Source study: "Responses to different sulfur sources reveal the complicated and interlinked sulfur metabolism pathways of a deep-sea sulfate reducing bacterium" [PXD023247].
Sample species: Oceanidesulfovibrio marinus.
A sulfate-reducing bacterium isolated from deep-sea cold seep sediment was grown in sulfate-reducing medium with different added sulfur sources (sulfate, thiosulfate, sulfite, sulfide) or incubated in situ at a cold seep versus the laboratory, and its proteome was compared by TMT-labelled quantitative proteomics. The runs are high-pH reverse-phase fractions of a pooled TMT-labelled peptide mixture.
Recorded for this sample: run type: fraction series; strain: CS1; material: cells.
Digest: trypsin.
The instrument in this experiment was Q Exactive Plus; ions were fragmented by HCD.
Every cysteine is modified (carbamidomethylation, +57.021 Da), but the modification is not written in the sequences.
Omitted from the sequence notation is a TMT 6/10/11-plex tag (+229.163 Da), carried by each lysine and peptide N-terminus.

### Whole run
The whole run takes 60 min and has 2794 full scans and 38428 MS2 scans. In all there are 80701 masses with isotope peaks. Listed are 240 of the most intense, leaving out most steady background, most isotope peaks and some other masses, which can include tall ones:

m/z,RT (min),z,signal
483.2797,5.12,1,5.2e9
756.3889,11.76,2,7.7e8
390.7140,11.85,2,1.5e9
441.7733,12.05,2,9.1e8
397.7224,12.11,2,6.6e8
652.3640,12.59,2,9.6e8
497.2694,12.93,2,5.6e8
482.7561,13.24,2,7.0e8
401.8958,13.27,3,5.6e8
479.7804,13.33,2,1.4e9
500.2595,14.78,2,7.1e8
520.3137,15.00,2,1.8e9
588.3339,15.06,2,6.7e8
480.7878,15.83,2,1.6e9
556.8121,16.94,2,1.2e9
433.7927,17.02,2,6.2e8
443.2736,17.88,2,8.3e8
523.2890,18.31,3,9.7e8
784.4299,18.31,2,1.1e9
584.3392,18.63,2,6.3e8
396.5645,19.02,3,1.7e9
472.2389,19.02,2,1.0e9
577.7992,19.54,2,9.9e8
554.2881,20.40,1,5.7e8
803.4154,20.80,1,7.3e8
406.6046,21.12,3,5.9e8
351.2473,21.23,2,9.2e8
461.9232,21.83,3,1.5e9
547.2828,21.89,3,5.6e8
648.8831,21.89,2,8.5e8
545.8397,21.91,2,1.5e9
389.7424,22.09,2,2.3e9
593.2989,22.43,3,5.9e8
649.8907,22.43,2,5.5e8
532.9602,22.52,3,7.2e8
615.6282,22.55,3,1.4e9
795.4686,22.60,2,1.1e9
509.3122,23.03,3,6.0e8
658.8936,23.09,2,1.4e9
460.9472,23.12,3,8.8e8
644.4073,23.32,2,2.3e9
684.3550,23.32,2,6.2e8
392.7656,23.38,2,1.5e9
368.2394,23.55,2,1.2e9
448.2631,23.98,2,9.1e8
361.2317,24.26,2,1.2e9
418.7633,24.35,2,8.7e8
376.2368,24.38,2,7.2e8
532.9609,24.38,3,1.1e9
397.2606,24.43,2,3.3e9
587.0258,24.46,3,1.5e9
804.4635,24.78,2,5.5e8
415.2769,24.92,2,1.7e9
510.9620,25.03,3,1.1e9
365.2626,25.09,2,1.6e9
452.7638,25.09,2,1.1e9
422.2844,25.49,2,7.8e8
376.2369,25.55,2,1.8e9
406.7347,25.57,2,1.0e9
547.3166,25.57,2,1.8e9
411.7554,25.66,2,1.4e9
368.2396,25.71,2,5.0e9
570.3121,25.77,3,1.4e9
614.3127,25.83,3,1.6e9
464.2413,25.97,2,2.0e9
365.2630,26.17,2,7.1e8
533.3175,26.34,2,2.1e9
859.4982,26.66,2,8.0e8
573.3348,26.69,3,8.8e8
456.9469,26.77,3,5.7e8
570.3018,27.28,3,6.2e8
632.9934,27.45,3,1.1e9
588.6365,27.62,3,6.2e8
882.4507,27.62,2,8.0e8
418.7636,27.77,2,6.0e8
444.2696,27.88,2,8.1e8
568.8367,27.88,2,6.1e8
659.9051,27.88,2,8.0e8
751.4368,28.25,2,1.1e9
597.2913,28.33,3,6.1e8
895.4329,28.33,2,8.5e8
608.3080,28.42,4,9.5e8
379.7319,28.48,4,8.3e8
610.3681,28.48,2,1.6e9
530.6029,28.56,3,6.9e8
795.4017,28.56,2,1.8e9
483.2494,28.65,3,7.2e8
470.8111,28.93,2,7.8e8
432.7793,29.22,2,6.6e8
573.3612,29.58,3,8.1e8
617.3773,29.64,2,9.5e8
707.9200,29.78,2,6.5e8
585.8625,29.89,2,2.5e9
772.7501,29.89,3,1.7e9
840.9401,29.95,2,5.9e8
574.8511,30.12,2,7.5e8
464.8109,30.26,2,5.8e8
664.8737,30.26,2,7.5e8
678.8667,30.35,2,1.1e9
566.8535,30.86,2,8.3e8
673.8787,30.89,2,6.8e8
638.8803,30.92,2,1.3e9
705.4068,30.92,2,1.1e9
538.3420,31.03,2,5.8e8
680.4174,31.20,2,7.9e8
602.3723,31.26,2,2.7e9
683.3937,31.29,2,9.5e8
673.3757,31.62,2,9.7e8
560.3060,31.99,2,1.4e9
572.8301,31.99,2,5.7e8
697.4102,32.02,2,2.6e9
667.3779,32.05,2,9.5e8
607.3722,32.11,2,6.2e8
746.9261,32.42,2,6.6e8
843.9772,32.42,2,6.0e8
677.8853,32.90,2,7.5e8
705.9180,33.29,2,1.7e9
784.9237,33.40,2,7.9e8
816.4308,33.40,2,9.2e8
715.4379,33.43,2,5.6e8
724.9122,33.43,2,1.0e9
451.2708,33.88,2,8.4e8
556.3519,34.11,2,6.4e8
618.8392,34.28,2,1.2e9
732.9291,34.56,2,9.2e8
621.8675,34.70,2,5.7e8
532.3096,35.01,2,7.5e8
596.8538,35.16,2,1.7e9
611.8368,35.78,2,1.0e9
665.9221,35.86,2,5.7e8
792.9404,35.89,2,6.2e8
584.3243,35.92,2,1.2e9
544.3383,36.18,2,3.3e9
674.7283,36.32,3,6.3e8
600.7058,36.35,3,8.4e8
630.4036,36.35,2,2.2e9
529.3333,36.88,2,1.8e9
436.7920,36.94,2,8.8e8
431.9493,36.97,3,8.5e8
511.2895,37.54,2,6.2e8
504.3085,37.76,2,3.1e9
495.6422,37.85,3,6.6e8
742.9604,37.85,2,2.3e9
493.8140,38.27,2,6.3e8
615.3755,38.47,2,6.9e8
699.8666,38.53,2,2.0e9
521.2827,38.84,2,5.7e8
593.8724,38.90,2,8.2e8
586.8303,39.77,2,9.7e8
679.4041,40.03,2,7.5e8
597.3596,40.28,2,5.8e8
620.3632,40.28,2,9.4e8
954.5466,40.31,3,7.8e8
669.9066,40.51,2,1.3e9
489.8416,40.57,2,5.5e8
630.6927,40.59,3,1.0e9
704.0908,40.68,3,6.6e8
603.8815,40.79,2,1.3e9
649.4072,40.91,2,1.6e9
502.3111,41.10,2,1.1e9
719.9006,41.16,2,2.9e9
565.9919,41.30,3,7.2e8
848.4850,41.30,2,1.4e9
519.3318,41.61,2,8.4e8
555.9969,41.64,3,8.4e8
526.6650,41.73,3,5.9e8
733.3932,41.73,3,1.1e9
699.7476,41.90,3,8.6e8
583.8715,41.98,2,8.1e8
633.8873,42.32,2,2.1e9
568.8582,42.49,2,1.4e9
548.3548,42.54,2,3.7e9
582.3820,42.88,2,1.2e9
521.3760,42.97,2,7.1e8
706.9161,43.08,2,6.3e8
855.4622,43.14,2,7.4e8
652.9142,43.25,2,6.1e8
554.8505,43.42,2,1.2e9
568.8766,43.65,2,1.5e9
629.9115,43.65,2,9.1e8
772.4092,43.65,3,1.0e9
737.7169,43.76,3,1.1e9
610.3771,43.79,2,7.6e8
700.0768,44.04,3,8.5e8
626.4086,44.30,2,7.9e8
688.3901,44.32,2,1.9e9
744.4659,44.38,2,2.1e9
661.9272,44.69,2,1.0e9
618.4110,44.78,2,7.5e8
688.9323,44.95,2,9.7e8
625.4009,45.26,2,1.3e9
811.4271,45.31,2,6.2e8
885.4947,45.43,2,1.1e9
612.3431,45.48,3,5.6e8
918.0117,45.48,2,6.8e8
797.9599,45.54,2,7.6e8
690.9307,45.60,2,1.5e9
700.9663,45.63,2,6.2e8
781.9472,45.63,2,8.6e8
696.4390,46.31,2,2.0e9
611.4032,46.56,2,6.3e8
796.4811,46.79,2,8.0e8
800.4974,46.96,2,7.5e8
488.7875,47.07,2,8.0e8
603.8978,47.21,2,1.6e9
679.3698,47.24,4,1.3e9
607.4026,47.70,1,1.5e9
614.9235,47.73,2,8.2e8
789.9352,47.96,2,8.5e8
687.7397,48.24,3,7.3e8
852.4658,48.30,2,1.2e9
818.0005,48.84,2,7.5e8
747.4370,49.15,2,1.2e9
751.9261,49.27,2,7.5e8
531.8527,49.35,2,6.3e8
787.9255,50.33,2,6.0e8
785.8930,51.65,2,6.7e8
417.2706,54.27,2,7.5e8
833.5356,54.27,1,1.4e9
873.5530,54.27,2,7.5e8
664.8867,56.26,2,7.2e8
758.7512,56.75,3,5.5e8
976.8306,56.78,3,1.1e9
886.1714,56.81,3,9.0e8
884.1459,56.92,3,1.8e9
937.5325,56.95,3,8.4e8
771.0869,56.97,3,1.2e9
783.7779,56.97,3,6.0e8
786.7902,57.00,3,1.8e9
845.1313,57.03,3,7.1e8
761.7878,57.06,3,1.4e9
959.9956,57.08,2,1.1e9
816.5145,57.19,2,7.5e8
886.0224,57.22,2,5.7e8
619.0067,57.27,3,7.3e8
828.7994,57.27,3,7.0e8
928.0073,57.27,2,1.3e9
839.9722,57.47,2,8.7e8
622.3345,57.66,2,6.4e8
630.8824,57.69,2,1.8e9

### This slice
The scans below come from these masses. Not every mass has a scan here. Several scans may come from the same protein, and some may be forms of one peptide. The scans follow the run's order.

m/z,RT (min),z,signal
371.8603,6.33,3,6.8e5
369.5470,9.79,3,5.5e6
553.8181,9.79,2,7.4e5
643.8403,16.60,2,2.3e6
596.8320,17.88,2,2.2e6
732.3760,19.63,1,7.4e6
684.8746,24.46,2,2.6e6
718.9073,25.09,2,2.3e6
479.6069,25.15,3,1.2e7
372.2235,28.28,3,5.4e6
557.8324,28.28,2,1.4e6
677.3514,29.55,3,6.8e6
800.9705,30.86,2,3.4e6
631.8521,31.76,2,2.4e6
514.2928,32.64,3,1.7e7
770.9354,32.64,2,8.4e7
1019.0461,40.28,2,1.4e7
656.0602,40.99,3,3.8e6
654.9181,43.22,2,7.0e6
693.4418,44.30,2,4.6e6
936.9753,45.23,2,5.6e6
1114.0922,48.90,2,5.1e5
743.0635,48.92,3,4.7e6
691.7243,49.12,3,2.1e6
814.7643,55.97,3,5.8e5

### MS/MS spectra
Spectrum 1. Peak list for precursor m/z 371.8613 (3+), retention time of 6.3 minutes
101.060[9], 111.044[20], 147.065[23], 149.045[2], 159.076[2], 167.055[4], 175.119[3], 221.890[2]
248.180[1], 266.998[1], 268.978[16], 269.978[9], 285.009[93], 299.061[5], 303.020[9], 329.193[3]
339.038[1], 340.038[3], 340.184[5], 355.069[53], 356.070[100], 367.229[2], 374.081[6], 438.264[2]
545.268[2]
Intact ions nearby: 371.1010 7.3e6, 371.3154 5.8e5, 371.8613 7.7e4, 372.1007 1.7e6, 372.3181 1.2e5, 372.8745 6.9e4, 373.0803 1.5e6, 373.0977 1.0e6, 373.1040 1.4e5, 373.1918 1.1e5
Fragment assignments:
175.119 → y1
329.193 → y3
545.268 → y5
367.229 → b1
438.264 → b2
Leading candidate: HAMSEPGR
Confidence: 90%

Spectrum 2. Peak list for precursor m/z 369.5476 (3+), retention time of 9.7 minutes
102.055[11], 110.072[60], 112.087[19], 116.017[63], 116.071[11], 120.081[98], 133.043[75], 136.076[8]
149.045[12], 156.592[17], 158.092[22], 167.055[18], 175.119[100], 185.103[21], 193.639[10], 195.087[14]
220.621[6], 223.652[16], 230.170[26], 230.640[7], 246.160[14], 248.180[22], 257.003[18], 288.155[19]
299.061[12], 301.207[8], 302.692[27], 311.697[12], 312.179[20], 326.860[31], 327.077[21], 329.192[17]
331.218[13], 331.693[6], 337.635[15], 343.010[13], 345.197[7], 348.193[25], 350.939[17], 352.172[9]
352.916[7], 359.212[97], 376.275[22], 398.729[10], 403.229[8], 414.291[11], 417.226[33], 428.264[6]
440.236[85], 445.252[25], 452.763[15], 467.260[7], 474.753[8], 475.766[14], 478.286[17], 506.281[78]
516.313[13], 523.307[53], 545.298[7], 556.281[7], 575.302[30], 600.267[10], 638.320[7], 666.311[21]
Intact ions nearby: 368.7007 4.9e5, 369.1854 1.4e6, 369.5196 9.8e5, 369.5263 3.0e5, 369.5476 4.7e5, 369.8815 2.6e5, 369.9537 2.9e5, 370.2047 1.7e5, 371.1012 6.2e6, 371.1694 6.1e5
Fragment assignments:
175.119 → y1
445.252 → y4
193.639 → b1++
331.693 → b3++
417.226 → b5++
158.092 → y1-NH3
556.281 → y5-H2O
516.313 → b2-NH3
102.055 → Imm-E
112.087 → Imm-R-NH3
120.081 → Imm-F
230.170 → whole tag
Leading candidate: RFEGNVR
Confidence: 95%

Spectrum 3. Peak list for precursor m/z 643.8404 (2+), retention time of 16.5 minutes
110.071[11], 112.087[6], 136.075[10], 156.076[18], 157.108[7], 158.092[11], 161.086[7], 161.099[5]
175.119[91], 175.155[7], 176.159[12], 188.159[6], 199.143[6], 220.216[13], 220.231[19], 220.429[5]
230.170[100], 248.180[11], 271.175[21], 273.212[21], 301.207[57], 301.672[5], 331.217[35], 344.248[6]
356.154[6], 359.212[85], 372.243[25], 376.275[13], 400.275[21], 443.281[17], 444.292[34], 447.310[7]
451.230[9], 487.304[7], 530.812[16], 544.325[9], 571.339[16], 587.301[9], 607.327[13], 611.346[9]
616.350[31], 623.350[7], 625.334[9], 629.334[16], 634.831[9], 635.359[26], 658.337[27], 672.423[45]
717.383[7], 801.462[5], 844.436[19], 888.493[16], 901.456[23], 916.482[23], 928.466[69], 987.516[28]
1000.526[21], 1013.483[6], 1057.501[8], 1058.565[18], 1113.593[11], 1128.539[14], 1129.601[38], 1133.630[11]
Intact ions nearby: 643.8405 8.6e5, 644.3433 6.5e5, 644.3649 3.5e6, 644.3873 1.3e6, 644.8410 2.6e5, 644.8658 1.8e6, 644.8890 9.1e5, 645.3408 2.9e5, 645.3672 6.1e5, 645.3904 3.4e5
Fragment assignments:
175.119 → y1
629.334 → y6
928.466 → y9
359.212 → b1
587.301 → b3
658.337 → b4
1013.483 → b8
157.108 → y1-H2O
158.092 → y1-NH3
331.217 → a1
634.831 → p-H2O++
356.154 → internal PGSN
112.087 → Imm-R-NH3
230.170 → whole tag
Leading candidate: EPMAPGSNVR
Confidence: 98%
Probable co-eluting peptide: AVSEPQAK, 2+, precursor 644.39. Ions: y1 376.275, b2 400.275, y2 447.310, b3 487.304, b4 616.350, y4 672.423, y5 801.462, y6 888.493

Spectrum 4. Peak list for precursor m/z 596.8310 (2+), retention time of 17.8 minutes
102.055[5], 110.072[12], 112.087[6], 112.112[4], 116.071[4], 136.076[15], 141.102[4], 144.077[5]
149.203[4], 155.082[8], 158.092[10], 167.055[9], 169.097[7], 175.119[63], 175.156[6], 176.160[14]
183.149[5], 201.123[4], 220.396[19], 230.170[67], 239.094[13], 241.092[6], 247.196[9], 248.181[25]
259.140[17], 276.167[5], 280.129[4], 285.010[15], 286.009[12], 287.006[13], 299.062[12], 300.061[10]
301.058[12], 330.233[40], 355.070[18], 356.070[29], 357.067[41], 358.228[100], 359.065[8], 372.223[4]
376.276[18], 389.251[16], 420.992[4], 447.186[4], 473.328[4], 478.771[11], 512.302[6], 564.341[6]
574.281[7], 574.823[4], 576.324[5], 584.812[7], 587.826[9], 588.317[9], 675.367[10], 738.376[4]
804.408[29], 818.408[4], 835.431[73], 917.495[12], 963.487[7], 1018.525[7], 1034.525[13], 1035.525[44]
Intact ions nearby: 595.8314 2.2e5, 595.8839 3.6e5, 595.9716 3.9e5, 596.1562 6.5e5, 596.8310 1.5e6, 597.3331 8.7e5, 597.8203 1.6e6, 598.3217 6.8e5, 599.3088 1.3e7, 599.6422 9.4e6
Fragment assignments:
175.119 → y1
276.167 → y2
389.251 → y3
738.376 → y6
835.431 → y7
358.228 → b1
512.302 → b3
675.367 → b4
804.408 → b5
917.495 → b6
158.092 → y1-NH3
259.140 → y2-NH3
372.223 → y3-NH3
818.408 → y7-NH3
330.233 → a1
587.826 → p-H2O++
588.317 → p-NH3++
155.082 → internal PG
447.186 → internal PGYE
102.055 → Imm-E
112.087 → Imm-R-NH3
136.076 → Imm-Y
230.170 → whole tag
Leading candidate: QPGYEITR
Confidence: 99%

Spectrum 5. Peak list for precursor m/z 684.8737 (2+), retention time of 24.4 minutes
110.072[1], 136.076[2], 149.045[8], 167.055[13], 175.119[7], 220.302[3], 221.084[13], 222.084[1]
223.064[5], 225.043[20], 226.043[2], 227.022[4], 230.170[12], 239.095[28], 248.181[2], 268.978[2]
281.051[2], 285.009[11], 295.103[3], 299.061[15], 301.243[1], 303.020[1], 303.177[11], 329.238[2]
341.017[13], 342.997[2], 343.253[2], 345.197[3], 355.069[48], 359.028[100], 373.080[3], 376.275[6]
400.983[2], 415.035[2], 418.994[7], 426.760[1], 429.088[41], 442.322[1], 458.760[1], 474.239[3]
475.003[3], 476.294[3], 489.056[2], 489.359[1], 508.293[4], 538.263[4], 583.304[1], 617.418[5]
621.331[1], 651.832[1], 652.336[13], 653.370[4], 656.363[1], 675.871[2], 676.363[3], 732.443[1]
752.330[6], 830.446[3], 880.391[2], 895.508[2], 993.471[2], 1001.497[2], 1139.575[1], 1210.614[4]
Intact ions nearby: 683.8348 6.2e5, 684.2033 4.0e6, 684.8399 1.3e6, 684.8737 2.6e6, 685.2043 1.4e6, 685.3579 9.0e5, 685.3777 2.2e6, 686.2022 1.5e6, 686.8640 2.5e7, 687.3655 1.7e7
Fragment assignments:
376.275 → y1
489.359 → y2
617.418 → y3
732.443 → y4
895.508 → y5
345.197 → b1
474.239 → b2
752.330 → b4
880.391 → b5
993.471 → b6
675.871 → p-H2O++
676.363 → p-NH3++
136.076 → Imm-Y
230.170 → whole tag
Leading candidate: DEYDQLK
Confidence: 90%

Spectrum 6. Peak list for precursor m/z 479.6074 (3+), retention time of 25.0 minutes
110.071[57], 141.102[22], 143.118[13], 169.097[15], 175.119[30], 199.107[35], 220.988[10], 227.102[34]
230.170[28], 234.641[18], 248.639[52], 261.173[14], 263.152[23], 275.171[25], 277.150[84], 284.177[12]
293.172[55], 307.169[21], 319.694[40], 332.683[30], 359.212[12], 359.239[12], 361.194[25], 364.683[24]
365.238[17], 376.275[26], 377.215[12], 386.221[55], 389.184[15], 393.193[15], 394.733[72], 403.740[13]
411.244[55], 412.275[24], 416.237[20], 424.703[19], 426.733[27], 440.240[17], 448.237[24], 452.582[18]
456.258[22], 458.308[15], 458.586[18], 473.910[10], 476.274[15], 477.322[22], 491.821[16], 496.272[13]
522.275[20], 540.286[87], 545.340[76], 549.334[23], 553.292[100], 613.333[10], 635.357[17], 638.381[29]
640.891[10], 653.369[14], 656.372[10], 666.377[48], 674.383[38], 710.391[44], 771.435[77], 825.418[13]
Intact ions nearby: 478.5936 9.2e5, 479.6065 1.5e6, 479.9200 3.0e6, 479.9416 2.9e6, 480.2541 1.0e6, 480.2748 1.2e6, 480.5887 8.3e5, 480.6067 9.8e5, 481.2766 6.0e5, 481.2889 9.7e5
Fragment assignments:
175.119 → y1
359.239 → y3
458.308 → y4
545.340 → y5
674.383 → y6
771.435 → y7
386.221 → y7++
359.212 → b1
496.272 → b2
248.639 → b2++
553.292 → b3
277.150 → b3++
666.377 → b4
656.372 → y6-H2O
377.215 → y7-H2O++
638.381 → a4
110.071 → Imm-H
230.170 → whole tag
Leading candidate: EHGLPESVLAR
Confidence: 99%

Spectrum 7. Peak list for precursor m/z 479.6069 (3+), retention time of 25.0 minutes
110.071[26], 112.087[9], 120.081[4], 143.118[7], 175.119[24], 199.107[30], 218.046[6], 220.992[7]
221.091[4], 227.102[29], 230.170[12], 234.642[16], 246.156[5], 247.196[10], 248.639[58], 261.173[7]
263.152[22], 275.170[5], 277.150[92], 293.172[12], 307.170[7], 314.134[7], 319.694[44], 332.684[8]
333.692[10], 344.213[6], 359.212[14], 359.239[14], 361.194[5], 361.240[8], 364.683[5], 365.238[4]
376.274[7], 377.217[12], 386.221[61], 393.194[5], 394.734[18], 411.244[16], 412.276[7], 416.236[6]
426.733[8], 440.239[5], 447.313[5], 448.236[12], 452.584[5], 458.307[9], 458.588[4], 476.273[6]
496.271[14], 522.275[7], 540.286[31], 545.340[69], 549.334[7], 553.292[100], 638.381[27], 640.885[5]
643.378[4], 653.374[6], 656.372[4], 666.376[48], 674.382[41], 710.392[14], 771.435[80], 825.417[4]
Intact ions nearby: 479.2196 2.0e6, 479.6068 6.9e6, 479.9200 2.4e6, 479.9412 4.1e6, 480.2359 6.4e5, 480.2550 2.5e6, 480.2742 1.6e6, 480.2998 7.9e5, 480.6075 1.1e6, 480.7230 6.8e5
Same precursor as scan 6 and at about the same time. Shared peaks include that scan's b4, y1, y3, y4, y5, y6, y7 and y7++.
Fragment assignments:
175.119 → y1
246.156 → y2
359.239 → y3
458.307 → y4
545.340 → y5
674.382 → y6
771.435 → y7
386.221 → y7++
359.212 → b1
496.271 → b2
248.639 → b2++
553.292 → b3
277.150 → b3++
666.376 → b4
333.692 → b4++
656.372 → y6-H2O
377.217 → y7-H2O++
638.381 → a4
199.107 → internal PE-CO
227.102 → internal PE
314.134 → internal PES
110.071 → Imm-H
112.087 → Imm-R-NH3
230.170 → whole tag
Leading candidate: EHGLPESVLAR
Confidence: 99%

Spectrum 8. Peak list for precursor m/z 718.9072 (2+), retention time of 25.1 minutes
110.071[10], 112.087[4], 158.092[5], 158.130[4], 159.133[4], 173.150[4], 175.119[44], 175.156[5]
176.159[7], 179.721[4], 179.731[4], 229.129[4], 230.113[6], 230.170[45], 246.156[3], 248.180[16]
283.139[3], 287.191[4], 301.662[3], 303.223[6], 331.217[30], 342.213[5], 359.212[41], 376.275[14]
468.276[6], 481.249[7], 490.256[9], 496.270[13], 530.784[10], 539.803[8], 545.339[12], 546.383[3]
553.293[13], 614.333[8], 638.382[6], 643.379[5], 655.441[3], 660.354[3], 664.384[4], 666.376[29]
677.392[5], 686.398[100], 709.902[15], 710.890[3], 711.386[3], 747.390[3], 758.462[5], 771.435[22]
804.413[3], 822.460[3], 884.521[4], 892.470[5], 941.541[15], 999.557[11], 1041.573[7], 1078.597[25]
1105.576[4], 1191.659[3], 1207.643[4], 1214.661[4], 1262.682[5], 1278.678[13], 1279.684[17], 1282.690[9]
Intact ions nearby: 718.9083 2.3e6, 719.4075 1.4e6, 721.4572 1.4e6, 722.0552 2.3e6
Same neutral mass as scan 6, in a different charge state and at about the same time. Recurring here: that scan's b1, b2, b3, b4, y1, y5 and y7.
Fragment assignments:
175.119 → y1
246.156 → y2
545.339 → y5
771.435 → y7
884.521 → y8
941.541 → y9
1078.597 → y10
539.803 → y10++
359.212 → b1
496.270 → b2
553.293 → b3
666.376 → b4
892.470 → b6
490.256 → b7++
1191.659 → b9
1262.682 → b10
158.092 → y1-NH3
229.129 → y2-NH3
342.213 → y3-NH3
481.249 → b7-H2O++
530.784 → b8-H2O++
331.217 → a1
468.276 → a2
638.382 → a4
709.902 → p-H2O++
110.071 → Imm-H
112.087 → Imm-R-NH3
230.170 → whole tag
Leading candidate: EHGLPESVLAR
Confidence: 99%
Probable co-eluting peptide: TPADM(+15.99)EGLK, 2+, precursor 718.40. Ions: y1 376.275, y3 546.383, b4 614.333, y5 822.460, y8 1105.576

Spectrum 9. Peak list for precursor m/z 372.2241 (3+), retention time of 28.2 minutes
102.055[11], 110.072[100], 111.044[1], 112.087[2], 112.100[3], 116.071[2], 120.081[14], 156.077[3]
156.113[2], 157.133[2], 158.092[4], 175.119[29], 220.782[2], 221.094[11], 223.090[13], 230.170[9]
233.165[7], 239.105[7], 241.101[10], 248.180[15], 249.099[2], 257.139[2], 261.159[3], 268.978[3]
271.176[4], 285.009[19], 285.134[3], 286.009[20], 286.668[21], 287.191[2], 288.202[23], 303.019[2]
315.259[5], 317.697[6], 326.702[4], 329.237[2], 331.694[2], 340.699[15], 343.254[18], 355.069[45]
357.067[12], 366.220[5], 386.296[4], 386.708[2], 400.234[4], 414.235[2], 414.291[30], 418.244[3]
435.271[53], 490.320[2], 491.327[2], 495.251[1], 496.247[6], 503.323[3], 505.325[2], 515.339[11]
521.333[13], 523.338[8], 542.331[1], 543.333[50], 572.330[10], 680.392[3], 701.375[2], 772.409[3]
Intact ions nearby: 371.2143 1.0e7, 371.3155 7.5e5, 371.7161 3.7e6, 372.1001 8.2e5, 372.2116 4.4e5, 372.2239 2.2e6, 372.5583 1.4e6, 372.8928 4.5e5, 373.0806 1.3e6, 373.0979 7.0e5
Fragment assignments:
175.119 → y1
288.202 → y2
435.271 → y3
572.330 → y4
286.668 → y4++
701.375 → y5
772.409 → y6
386.708 → y6++
343.254 → b1
414.291 → b2
543.333 → b3
680.392 → b4
340.699 → b4++
414.235 → b5++
158.092 → y1-NH3
271.176 → y2-NH3
418.244 → y3-NH3
331.694 → b4-H2O++
315.259 → a1
386.296 → a2
515.339 → a3
366.220 → p-H2O+++
233.165 → internal FL-CO
257.139 → internal HF-CO
261.159 → internal FL
285.134 → internal HF
102.055 → Imm-E
110.072 → Imm-H
112.087 → Imm-R-NH3
120.081 → Imm-F
230.170 → whole tag
Leading candidate: LAEHFLR
Confidence: 99%

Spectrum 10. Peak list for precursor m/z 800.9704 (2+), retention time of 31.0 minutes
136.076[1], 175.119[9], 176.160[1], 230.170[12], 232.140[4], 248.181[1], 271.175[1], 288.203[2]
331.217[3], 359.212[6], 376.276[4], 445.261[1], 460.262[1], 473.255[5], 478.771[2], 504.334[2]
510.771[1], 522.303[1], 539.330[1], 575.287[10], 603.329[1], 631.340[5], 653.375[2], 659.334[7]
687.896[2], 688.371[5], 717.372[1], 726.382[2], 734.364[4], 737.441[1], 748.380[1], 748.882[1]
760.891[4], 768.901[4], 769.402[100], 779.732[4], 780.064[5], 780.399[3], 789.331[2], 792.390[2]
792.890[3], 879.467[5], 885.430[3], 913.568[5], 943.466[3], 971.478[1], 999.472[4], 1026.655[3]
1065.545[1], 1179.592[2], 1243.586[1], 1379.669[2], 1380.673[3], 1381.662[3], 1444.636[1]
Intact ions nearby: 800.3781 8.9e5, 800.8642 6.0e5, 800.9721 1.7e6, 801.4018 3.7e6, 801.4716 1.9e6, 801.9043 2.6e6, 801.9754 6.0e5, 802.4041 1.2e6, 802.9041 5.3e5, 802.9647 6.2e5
Fragment assignments:
376.276 → y1
504.334 → y2
913.568 → y6
1026.655 → y7
331.217 → b1
460.262 → b2
575.287 → b3
688.371 → b4
230.170 → whole tag
Leading candidate: TEDIPQAIQK
Confidence: 90%
Probable co-eluting peptide: ENWPENPAM(+15.99)LR, 2+, precursor 801.40. Ions: y1 175.119, y2 288.203, b2 473.255, y5 603.329, b3 659.334, y6 717.372, b5 885.430, y8 943.466, b6 999.472, y10 1243.586

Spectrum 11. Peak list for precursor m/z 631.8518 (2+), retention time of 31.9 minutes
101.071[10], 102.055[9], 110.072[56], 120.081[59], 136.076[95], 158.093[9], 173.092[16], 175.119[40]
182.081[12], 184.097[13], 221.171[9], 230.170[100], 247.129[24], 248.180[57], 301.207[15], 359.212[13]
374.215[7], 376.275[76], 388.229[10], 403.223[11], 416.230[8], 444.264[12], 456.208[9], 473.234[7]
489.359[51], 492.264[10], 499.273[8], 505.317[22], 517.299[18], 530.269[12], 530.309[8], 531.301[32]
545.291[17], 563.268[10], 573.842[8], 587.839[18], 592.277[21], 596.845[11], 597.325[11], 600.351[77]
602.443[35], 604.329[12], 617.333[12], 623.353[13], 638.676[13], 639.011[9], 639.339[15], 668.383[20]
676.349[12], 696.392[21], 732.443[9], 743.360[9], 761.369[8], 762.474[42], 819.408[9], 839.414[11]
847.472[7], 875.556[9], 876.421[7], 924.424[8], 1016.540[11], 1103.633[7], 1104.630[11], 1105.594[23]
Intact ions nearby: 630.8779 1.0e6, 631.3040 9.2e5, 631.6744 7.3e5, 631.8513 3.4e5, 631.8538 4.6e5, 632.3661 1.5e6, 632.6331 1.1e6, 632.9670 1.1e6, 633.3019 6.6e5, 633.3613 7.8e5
Fragment assignments:
175.119 → y1
403.223 → y3
847.472 → y7
301.207 → b1
416.230 → b2
563.268 → b3
676.349 → b4
158.093 → y1-NH3
473.234 → y8-NH3++
499.273 → b3-CH4SO
230.170 → whole tag
Leading candidate: ADM(+15.99)LIADIR
Confidence: 50%

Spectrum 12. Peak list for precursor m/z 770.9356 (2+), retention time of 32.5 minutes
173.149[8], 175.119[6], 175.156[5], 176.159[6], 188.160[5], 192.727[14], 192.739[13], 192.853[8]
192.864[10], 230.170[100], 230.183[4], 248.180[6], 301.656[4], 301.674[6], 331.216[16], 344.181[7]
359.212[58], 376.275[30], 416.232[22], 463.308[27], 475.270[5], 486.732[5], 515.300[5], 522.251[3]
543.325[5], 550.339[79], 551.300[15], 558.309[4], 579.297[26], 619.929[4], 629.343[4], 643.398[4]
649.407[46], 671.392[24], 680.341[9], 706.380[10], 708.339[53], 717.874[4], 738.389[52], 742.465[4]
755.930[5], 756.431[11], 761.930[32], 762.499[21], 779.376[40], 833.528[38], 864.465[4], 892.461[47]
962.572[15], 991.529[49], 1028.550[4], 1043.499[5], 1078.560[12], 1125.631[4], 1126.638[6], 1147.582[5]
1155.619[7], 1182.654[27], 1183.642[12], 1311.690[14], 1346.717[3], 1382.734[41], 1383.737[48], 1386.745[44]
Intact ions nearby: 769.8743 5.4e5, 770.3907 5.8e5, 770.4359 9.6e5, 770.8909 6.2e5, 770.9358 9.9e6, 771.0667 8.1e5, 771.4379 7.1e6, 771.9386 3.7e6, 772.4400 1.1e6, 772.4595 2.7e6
Fragment assignments:
376.275 → y1
463.308 → y2
550.339 → y3
649.407 → y4
833.528 → y6
962.572 → y7
1125.631 → y8
1182.654 → y9
359.212 → b1
416.232 → b2
579.297 → b3
708.339 → b4
779.376 → b5
892.461 → b6
991.529 → b7
1078.560 → b8
1147.582 → b9-H2O
331.216 → a1
551.300 → a3
680.341 → a4
864.465 → a6
761.930 → p-H2O++
230.170 → whole tag
Leading candidate: EGYEALVSSK
Confidence: 99%

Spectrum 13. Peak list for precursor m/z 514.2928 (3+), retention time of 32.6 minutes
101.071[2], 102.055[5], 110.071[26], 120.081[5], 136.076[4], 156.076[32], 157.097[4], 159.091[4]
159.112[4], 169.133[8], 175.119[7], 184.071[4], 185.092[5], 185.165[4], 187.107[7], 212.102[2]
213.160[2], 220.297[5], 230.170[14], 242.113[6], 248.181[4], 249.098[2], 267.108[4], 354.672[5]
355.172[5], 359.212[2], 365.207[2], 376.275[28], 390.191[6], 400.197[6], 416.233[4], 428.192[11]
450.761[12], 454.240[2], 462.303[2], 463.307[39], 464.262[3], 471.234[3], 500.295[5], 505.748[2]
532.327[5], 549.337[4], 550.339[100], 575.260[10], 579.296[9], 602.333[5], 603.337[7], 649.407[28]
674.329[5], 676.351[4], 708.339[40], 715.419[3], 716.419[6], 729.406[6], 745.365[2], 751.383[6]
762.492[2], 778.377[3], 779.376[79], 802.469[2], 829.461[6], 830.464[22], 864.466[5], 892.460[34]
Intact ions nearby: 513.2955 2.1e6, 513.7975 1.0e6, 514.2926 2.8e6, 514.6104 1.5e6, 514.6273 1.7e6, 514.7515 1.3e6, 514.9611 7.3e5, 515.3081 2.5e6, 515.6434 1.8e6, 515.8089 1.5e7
The same neutral mass as scan 12, at another charge and at about the same time. Shared peaks include scan 12's b3, b4, b5, b6, y1, y2, y3 and y4.
Fragment assignments:
376.275 → y1
463.307 → y2
550.339 → y3
649.407 → y4
762.492 → y5
359.212 → b1
416.233 → b2
579.296 → b3
708.339 → b4
779.376 → b5
892.460 → b6
532.327 → y3-H2O
751.383 → a5
864.466 → a6
159.112 → internal VS-CO
185.165 → internal LV-CO
187.107 → internal VS
213.160 → internal LV
102.055 → Imm-E
136.076 → Imm-Y
230.170 → whole tag
Leading candidate: EGYEALVSSK
Confidence: 99%

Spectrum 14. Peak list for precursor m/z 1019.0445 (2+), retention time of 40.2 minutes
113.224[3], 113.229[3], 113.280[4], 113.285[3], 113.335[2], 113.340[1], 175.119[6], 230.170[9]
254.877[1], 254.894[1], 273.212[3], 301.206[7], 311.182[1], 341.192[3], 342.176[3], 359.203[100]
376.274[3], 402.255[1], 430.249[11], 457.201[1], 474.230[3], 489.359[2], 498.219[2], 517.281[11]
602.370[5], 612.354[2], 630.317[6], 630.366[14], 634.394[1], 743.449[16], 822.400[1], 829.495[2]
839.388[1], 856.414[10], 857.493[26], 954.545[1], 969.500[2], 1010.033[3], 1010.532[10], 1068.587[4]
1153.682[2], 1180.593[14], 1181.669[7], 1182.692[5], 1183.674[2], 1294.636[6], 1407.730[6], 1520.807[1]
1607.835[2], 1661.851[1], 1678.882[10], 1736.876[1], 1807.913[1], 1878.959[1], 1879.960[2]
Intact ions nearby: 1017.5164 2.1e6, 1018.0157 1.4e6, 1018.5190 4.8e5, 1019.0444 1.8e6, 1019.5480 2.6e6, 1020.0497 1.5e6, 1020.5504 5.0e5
Fragment assignments:
175.119 → y1
359.203 → y3
474.230 → y4
630.317 → y6
856.414 → y8
969.500 → y9
1180.593 → y11
1294.636 → y12
1407.730 → y13
1520.807 → y14
1607.835 → y15
1736.876 → y16
301.206 → b1
430.249 → b2
517.281 → b3
630.366 → b4
743.449 → b5
857.493 → b6
954.545 → b7
1068.587 → b8
1181.669 → b9
1678.882 → b14
341.192 → y3-H2O
342.176 → y3-NH3
457.201 → y4-NH3
839.388 → y8-NH3
612.354 → b4-H2O
1661.851 → b14-NH3
273.212 → a1
402.255 → a2
602.370 → a4
829.495 → a6
1153.682 → a9
1010.033 → p-H2O++
1010.532 → p-NH3++
498.219 → internal PEGVD
230.170 → whole tag
Leading candidate: AESILNPNLPEGVDPSR
Confidence: 99%

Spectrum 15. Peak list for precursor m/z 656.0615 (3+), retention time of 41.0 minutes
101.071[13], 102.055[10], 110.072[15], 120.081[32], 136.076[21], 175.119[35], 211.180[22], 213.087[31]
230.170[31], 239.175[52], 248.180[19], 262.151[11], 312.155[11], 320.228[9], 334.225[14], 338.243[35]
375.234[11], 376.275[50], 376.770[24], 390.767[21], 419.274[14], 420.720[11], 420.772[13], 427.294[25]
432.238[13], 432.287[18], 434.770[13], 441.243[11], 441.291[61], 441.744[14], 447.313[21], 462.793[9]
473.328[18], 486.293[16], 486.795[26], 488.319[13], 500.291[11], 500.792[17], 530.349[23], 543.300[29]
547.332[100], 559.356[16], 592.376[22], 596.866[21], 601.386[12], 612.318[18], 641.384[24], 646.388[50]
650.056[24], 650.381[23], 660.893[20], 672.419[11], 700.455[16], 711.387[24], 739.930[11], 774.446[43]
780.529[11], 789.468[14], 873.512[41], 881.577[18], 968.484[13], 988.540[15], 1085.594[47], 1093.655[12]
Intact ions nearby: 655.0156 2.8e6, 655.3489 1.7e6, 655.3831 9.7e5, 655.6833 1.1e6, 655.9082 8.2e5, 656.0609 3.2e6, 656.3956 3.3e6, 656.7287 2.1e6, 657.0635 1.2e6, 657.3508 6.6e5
Fragment assignments:
175.119 → y1
262.151 → y2
375.234 → y3
488.319 → y4
559.356 → y5
646.388 → y6
774.446 → y7
873.512 → y8
988.540 → y9
1085.594 → y10
543.300 → y10++
334.225 → b4++
780.529 → b5
390.767 → b5++
881.577 → b6
441.291 → b6++
1093.655 → b8
547.332 → b8++
596.866 → b9++
660.893 → b10++
739.930 → b12++
432.287 → b6-H2O++
650.056 → p-H2O+++
650.381 → p-NH3+++
213.087 → internal PD
312.155 → internal PDV
101.071 → Imm-Q
230.170 → whole tag
Leading candidate: RPLAITPDVQSALLSR
Confidence: 99%

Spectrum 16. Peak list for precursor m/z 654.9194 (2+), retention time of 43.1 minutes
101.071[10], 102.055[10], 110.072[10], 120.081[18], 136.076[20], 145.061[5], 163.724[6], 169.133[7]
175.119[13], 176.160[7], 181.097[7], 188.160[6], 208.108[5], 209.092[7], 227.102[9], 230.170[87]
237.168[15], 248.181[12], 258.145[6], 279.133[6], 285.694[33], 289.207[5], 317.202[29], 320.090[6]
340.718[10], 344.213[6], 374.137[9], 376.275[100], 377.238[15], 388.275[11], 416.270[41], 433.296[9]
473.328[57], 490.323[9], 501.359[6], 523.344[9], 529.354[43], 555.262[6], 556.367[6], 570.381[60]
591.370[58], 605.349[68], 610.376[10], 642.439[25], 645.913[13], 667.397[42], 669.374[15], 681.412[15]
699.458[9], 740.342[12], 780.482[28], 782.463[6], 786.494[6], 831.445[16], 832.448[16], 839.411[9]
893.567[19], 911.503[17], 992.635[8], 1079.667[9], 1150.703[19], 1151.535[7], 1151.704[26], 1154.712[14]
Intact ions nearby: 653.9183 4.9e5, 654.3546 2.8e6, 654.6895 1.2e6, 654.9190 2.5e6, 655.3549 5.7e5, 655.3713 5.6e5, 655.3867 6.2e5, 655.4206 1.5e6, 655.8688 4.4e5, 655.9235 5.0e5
Fragment assignments:
376.275 → y1
523.344 → y2
610.376 → y3
667.397 → y4
780.482 → y5
893.567 → y6
992.635 → y7
317.202 → b1
416.270 → b2
529.354 → b3
642.439 → b4
699.458 → b5
786.494 → b6
289.207 → a1
388.275 → a2
501.359 → a3
645.913 → p-H2O++
258.145 → internal LGS
120.081 → Imm-F
230.170 → whole tag
Leading candidate: SVILGSFK
Confidence: 99%

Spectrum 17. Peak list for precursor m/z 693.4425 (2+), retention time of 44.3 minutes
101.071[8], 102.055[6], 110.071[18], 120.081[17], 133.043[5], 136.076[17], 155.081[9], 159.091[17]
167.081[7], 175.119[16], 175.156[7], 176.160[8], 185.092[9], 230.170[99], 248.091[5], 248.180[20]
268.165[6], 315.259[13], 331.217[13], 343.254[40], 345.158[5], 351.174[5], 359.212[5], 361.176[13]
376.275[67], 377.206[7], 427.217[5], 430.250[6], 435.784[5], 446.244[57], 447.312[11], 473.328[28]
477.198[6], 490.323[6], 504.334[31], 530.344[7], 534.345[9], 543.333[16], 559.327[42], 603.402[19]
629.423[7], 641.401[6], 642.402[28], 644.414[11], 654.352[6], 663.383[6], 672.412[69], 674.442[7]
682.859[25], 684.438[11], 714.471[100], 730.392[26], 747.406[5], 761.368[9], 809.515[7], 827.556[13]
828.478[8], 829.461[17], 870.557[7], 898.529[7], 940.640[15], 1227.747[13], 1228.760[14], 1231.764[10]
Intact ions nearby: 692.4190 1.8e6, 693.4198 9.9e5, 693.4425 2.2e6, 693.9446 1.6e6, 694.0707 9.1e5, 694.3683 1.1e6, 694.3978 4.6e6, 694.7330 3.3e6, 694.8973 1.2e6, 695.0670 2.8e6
Fragment assignments:
376.275 → y1
447.312 → y2
504.334 → y3
714.471 → y5
827.556 → y6
940.640 → y7
331.217 → b1
446.244 → b2
559.327 → b3
672.412 → b4
644.414 → a4
684.438 → p-H2O++
268.165 → internal PLG
230.170 → whole tag
Leading candidate: TDLLPLGAK
Confidence: 99%

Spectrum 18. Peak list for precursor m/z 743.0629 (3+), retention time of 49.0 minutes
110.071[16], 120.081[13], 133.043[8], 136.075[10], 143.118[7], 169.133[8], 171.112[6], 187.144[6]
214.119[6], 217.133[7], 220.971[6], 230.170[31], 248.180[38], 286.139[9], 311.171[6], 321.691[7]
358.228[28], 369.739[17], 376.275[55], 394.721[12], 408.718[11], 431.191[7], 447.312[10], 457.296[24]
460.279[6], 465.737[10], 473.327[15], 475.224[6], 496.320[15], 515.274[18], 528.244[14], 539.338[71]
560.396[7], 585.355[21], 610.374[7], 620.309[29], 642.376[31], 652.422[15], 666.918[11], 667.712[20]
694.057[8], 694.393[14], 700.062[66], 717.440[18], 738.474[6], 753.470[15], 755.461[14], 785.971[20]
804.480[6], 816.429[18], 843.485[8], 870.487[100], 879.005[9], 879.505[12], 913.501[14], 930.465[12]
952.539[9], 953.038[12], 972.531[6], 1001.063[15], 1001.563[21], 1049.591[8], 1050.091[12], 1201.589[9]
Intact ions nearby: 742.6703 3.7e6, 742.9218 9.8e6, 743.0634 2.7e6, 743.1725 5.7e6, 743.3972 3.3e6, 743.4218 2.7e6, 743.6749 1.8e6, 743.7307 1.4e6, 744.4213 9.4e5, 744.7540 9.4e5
Fragment assignments:
376.275 → y1
539.338 → y2
652.422 → y3
753.470 → y4
913.501 → y5
460.279 → b2
620.309 → b3
816.429 → b5
930.465 → b6
1201.589 → b9
286.139 → internal DGL
311.171 → internal PVN
133.043 → Imm-C(cam)
136.075 → Imm-Y
230.170 → whole tag
Leading candidate: VMCPVNVDGLCTIYK
Confidence: 99%

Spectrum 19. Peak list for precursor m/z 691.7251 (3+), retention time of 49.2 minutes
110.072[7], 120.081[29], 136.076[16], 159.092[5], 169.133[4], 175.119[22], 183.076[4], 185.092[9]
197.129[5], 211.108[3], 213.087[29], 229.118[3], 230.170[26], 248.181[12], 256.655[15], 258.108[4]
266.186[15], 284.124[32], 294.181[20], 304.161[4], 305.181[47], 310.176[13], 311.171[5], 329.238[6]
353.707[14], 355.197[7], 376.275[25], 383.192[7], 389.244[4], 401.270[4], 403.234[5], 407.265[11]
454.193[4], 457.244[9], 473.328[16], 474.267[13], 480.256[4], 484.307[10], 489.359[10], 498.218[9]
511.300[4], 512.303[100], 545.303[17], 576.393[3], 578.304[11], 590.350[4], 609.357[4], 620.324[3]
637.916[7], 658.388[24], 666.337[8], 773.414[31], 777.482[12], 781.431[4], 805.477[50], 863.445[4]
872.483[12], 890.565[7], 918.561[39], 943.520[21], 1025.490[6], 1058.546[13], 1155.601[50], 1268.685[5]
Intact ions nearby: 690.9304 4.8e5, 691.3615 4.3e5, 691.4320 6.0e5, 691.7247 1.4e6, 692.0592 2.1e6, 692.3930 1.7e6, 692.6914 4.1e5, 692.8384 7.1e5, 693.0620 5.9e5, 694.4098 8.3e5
Fragment assignments:
175.119 → y1
304.161 → y2
403.234 → y3
474.267 → y4
545.303 → y5
658.388 → y6
773.414 → y7
872.483 → y8
943.520 → y9
1058.546 → y10
1155.601 → y11
578.304 → y11++
1268.685 → y12
781.431 → y15++
512.303 → b3
609.357 → b4
805.477 → b6
918.561 → b7
457.244 → y4-NH3
484.307 → a3
777.482 → a6
890.565 → a7
169.133 → internal PV-CO
185.092 → internal PD-CO
197.129 → internal PV
213.087 → internal PD
229.118 → internal DL
284.124 → internal PDA
294.181 → internal PPV
383.192 → internal PDAV
407.265 → internal PPVL
498.218 → internal PDAVD
230.170 → whole tag
Leading candidate: GPQPPVLPDAVDLAAVER
Confidence: 99%

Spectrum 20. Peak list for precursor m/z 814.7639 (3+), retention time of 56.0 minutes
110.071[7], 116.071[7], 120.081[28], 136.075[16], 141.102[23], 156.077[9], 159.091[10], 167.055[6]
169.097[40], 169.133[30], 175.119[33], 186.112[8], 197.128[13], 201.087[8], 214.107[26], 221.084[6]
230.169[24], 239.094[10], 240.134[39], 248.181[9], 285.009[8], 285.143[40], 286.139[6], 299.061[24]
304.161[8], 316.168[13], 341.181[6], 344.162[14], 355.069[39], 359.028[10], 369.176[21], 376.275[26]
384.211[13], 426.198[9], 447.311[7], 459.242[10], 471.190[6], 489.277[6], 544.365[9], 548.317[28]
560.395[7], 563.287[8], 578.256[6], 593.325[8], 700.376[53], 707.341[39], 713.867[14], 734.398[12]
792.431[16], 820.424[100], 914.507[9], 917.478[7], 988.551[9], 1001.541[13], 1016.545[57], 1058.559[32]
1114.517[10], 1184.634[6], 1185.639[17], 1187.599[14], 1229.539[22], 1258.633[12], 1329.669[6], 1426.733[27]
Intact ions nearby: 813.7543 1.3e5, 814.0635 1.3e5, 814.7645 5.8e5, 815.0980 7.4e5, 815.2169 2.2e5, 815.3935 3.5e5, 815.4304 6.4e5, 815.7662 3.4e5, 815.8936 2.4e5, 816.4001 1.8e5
Fragment assignments:
175.119 → y1
304.161 → y2
700.376 → y5
914.507 → y7
1001.541 → y8
1058.559 → y9
1187.599 → y10
1258.633 → y11
1329.669 → y12
1426.733 → y13
713.867 → y13++
563.287 → b3
707.341 → b5
820.424 → b6
917.478 → b7
1016.545 → b8
1184.634 → b10
792.431 → a6
988.551 → a8
240.134 → internal PAA
369.176 → internal PAAE
426.198 → internal PAAEG
159.091 → Imm-W
230.169 → whole tag
Leading candidate: MAMSGLPVPAAEGSTLPLWER
Confidence: 99%

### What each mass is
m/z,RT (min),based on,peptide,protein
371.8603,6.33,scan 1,HAMSEPGR,mutS2
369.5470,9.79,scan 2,RFEGNVR,Fis family transcriptional regulator (A0A6P1ZC26)
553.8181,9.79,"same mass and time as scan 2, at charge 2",RFEGNVR,Fis family transcriptional regulator (A0A6P1ZC26)
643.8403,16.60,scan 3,EPMAPGSNVR,YkgJ family cysteine cluster protein (A0A6P1ZQY3)
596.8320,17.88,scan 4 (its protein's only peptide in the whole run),QPGYEITR,ATP-grasp domain-containing protein (A0A6P1ZKD0) (rests on one peptide)
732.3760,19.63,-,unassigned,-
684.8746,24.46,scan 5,DEYDQLK,mutS2
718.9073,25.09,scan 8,EHGLPESVLAR,mutS2
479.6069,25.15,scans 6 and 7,EHGLPESVLAR,mutS2
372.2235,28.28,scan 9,LAEHFLR,Fis family transcriptional regulator (A0A6P1ZC26)
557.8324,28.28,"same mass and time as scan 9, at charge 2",LAEHFLR,Fis family transcriptional regulator (A0A6P1ZC26)
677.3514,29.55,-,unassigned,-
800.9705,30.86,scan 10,TEDIPQAIQK,Fis family transcriptional regulator (A0A6P1ZC26)
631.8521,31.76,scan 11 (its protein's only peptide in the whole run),ADM(+15.99)LIADIR (uncertain),"ATPase AAA-type core domain-containing protein (A0A6P1ZBR4), if the peptide is right (rests on one peptide)"
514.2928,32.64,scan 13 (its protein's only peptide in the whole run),EGYEALVSSK,rpoZ (rests on one peptide)
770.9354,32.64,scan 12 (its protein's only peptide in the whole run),EGYEALVSSK,rpoZ (rests on one peptide)
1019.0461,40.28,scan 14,AESILNPNLPEGVDPSR,mutS2
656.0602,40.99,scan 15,RPLAITPDVQSALLSR,Fis family transcriptional regulator (A0A6P1ZC26)
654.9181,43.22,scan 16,SVILGSFK,Fis family transcriptional regulator (A0A6P1ZC26)
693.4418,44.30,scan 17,TDLLPLGAK,Fis family transcriptional regulator (A0A6P1ZC26)
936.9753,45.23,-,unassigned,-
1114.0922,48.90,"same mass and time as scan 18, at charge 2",VMCPVNVDGLCTIYK,YkgJ family cysteine cluster protein (A0A6P1ZQY3)
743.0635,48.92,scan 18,VMCPVNVDGLCTIYK,YkgJ family cysteine cluster protein (A0A6P1ZQY3)
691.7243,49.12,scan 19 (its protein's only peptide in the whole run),GPQPPVLPDAVDLAAVER,M48 family metallopeptidase (A0A6P1ZCB9) (rests on one peptide)
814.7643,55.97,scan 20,MAMSGLPVPAAEGSTLPLWER,mutS2

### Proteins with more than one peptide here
- Scans 1, 5, 6, 7, 8, 14 and 20: 5 peptides of Endonuclease MutS2 (mutS2, A0A6P1ZJC9). These scans cover residues 21-28, 266-272, 362-382 and 505-532 of its 790 residues.
- Scans 2, 9, 10, 15, 16 and 17: 6 peptides of Fis family transcriptional regulator (DQK91_19200, A0A6P1ZC26). These scans cover residues 127-136, 504-510, 519-541, 550-557 and 575-583 of its 645 residues.
- Scans 3 and 18: 2 peptides of YkgJ family cysteine cluster protein (DQK91_01895, A0A6P1ZQY3). These scans cover residues 77-91 and 129-138 of its 183 residues.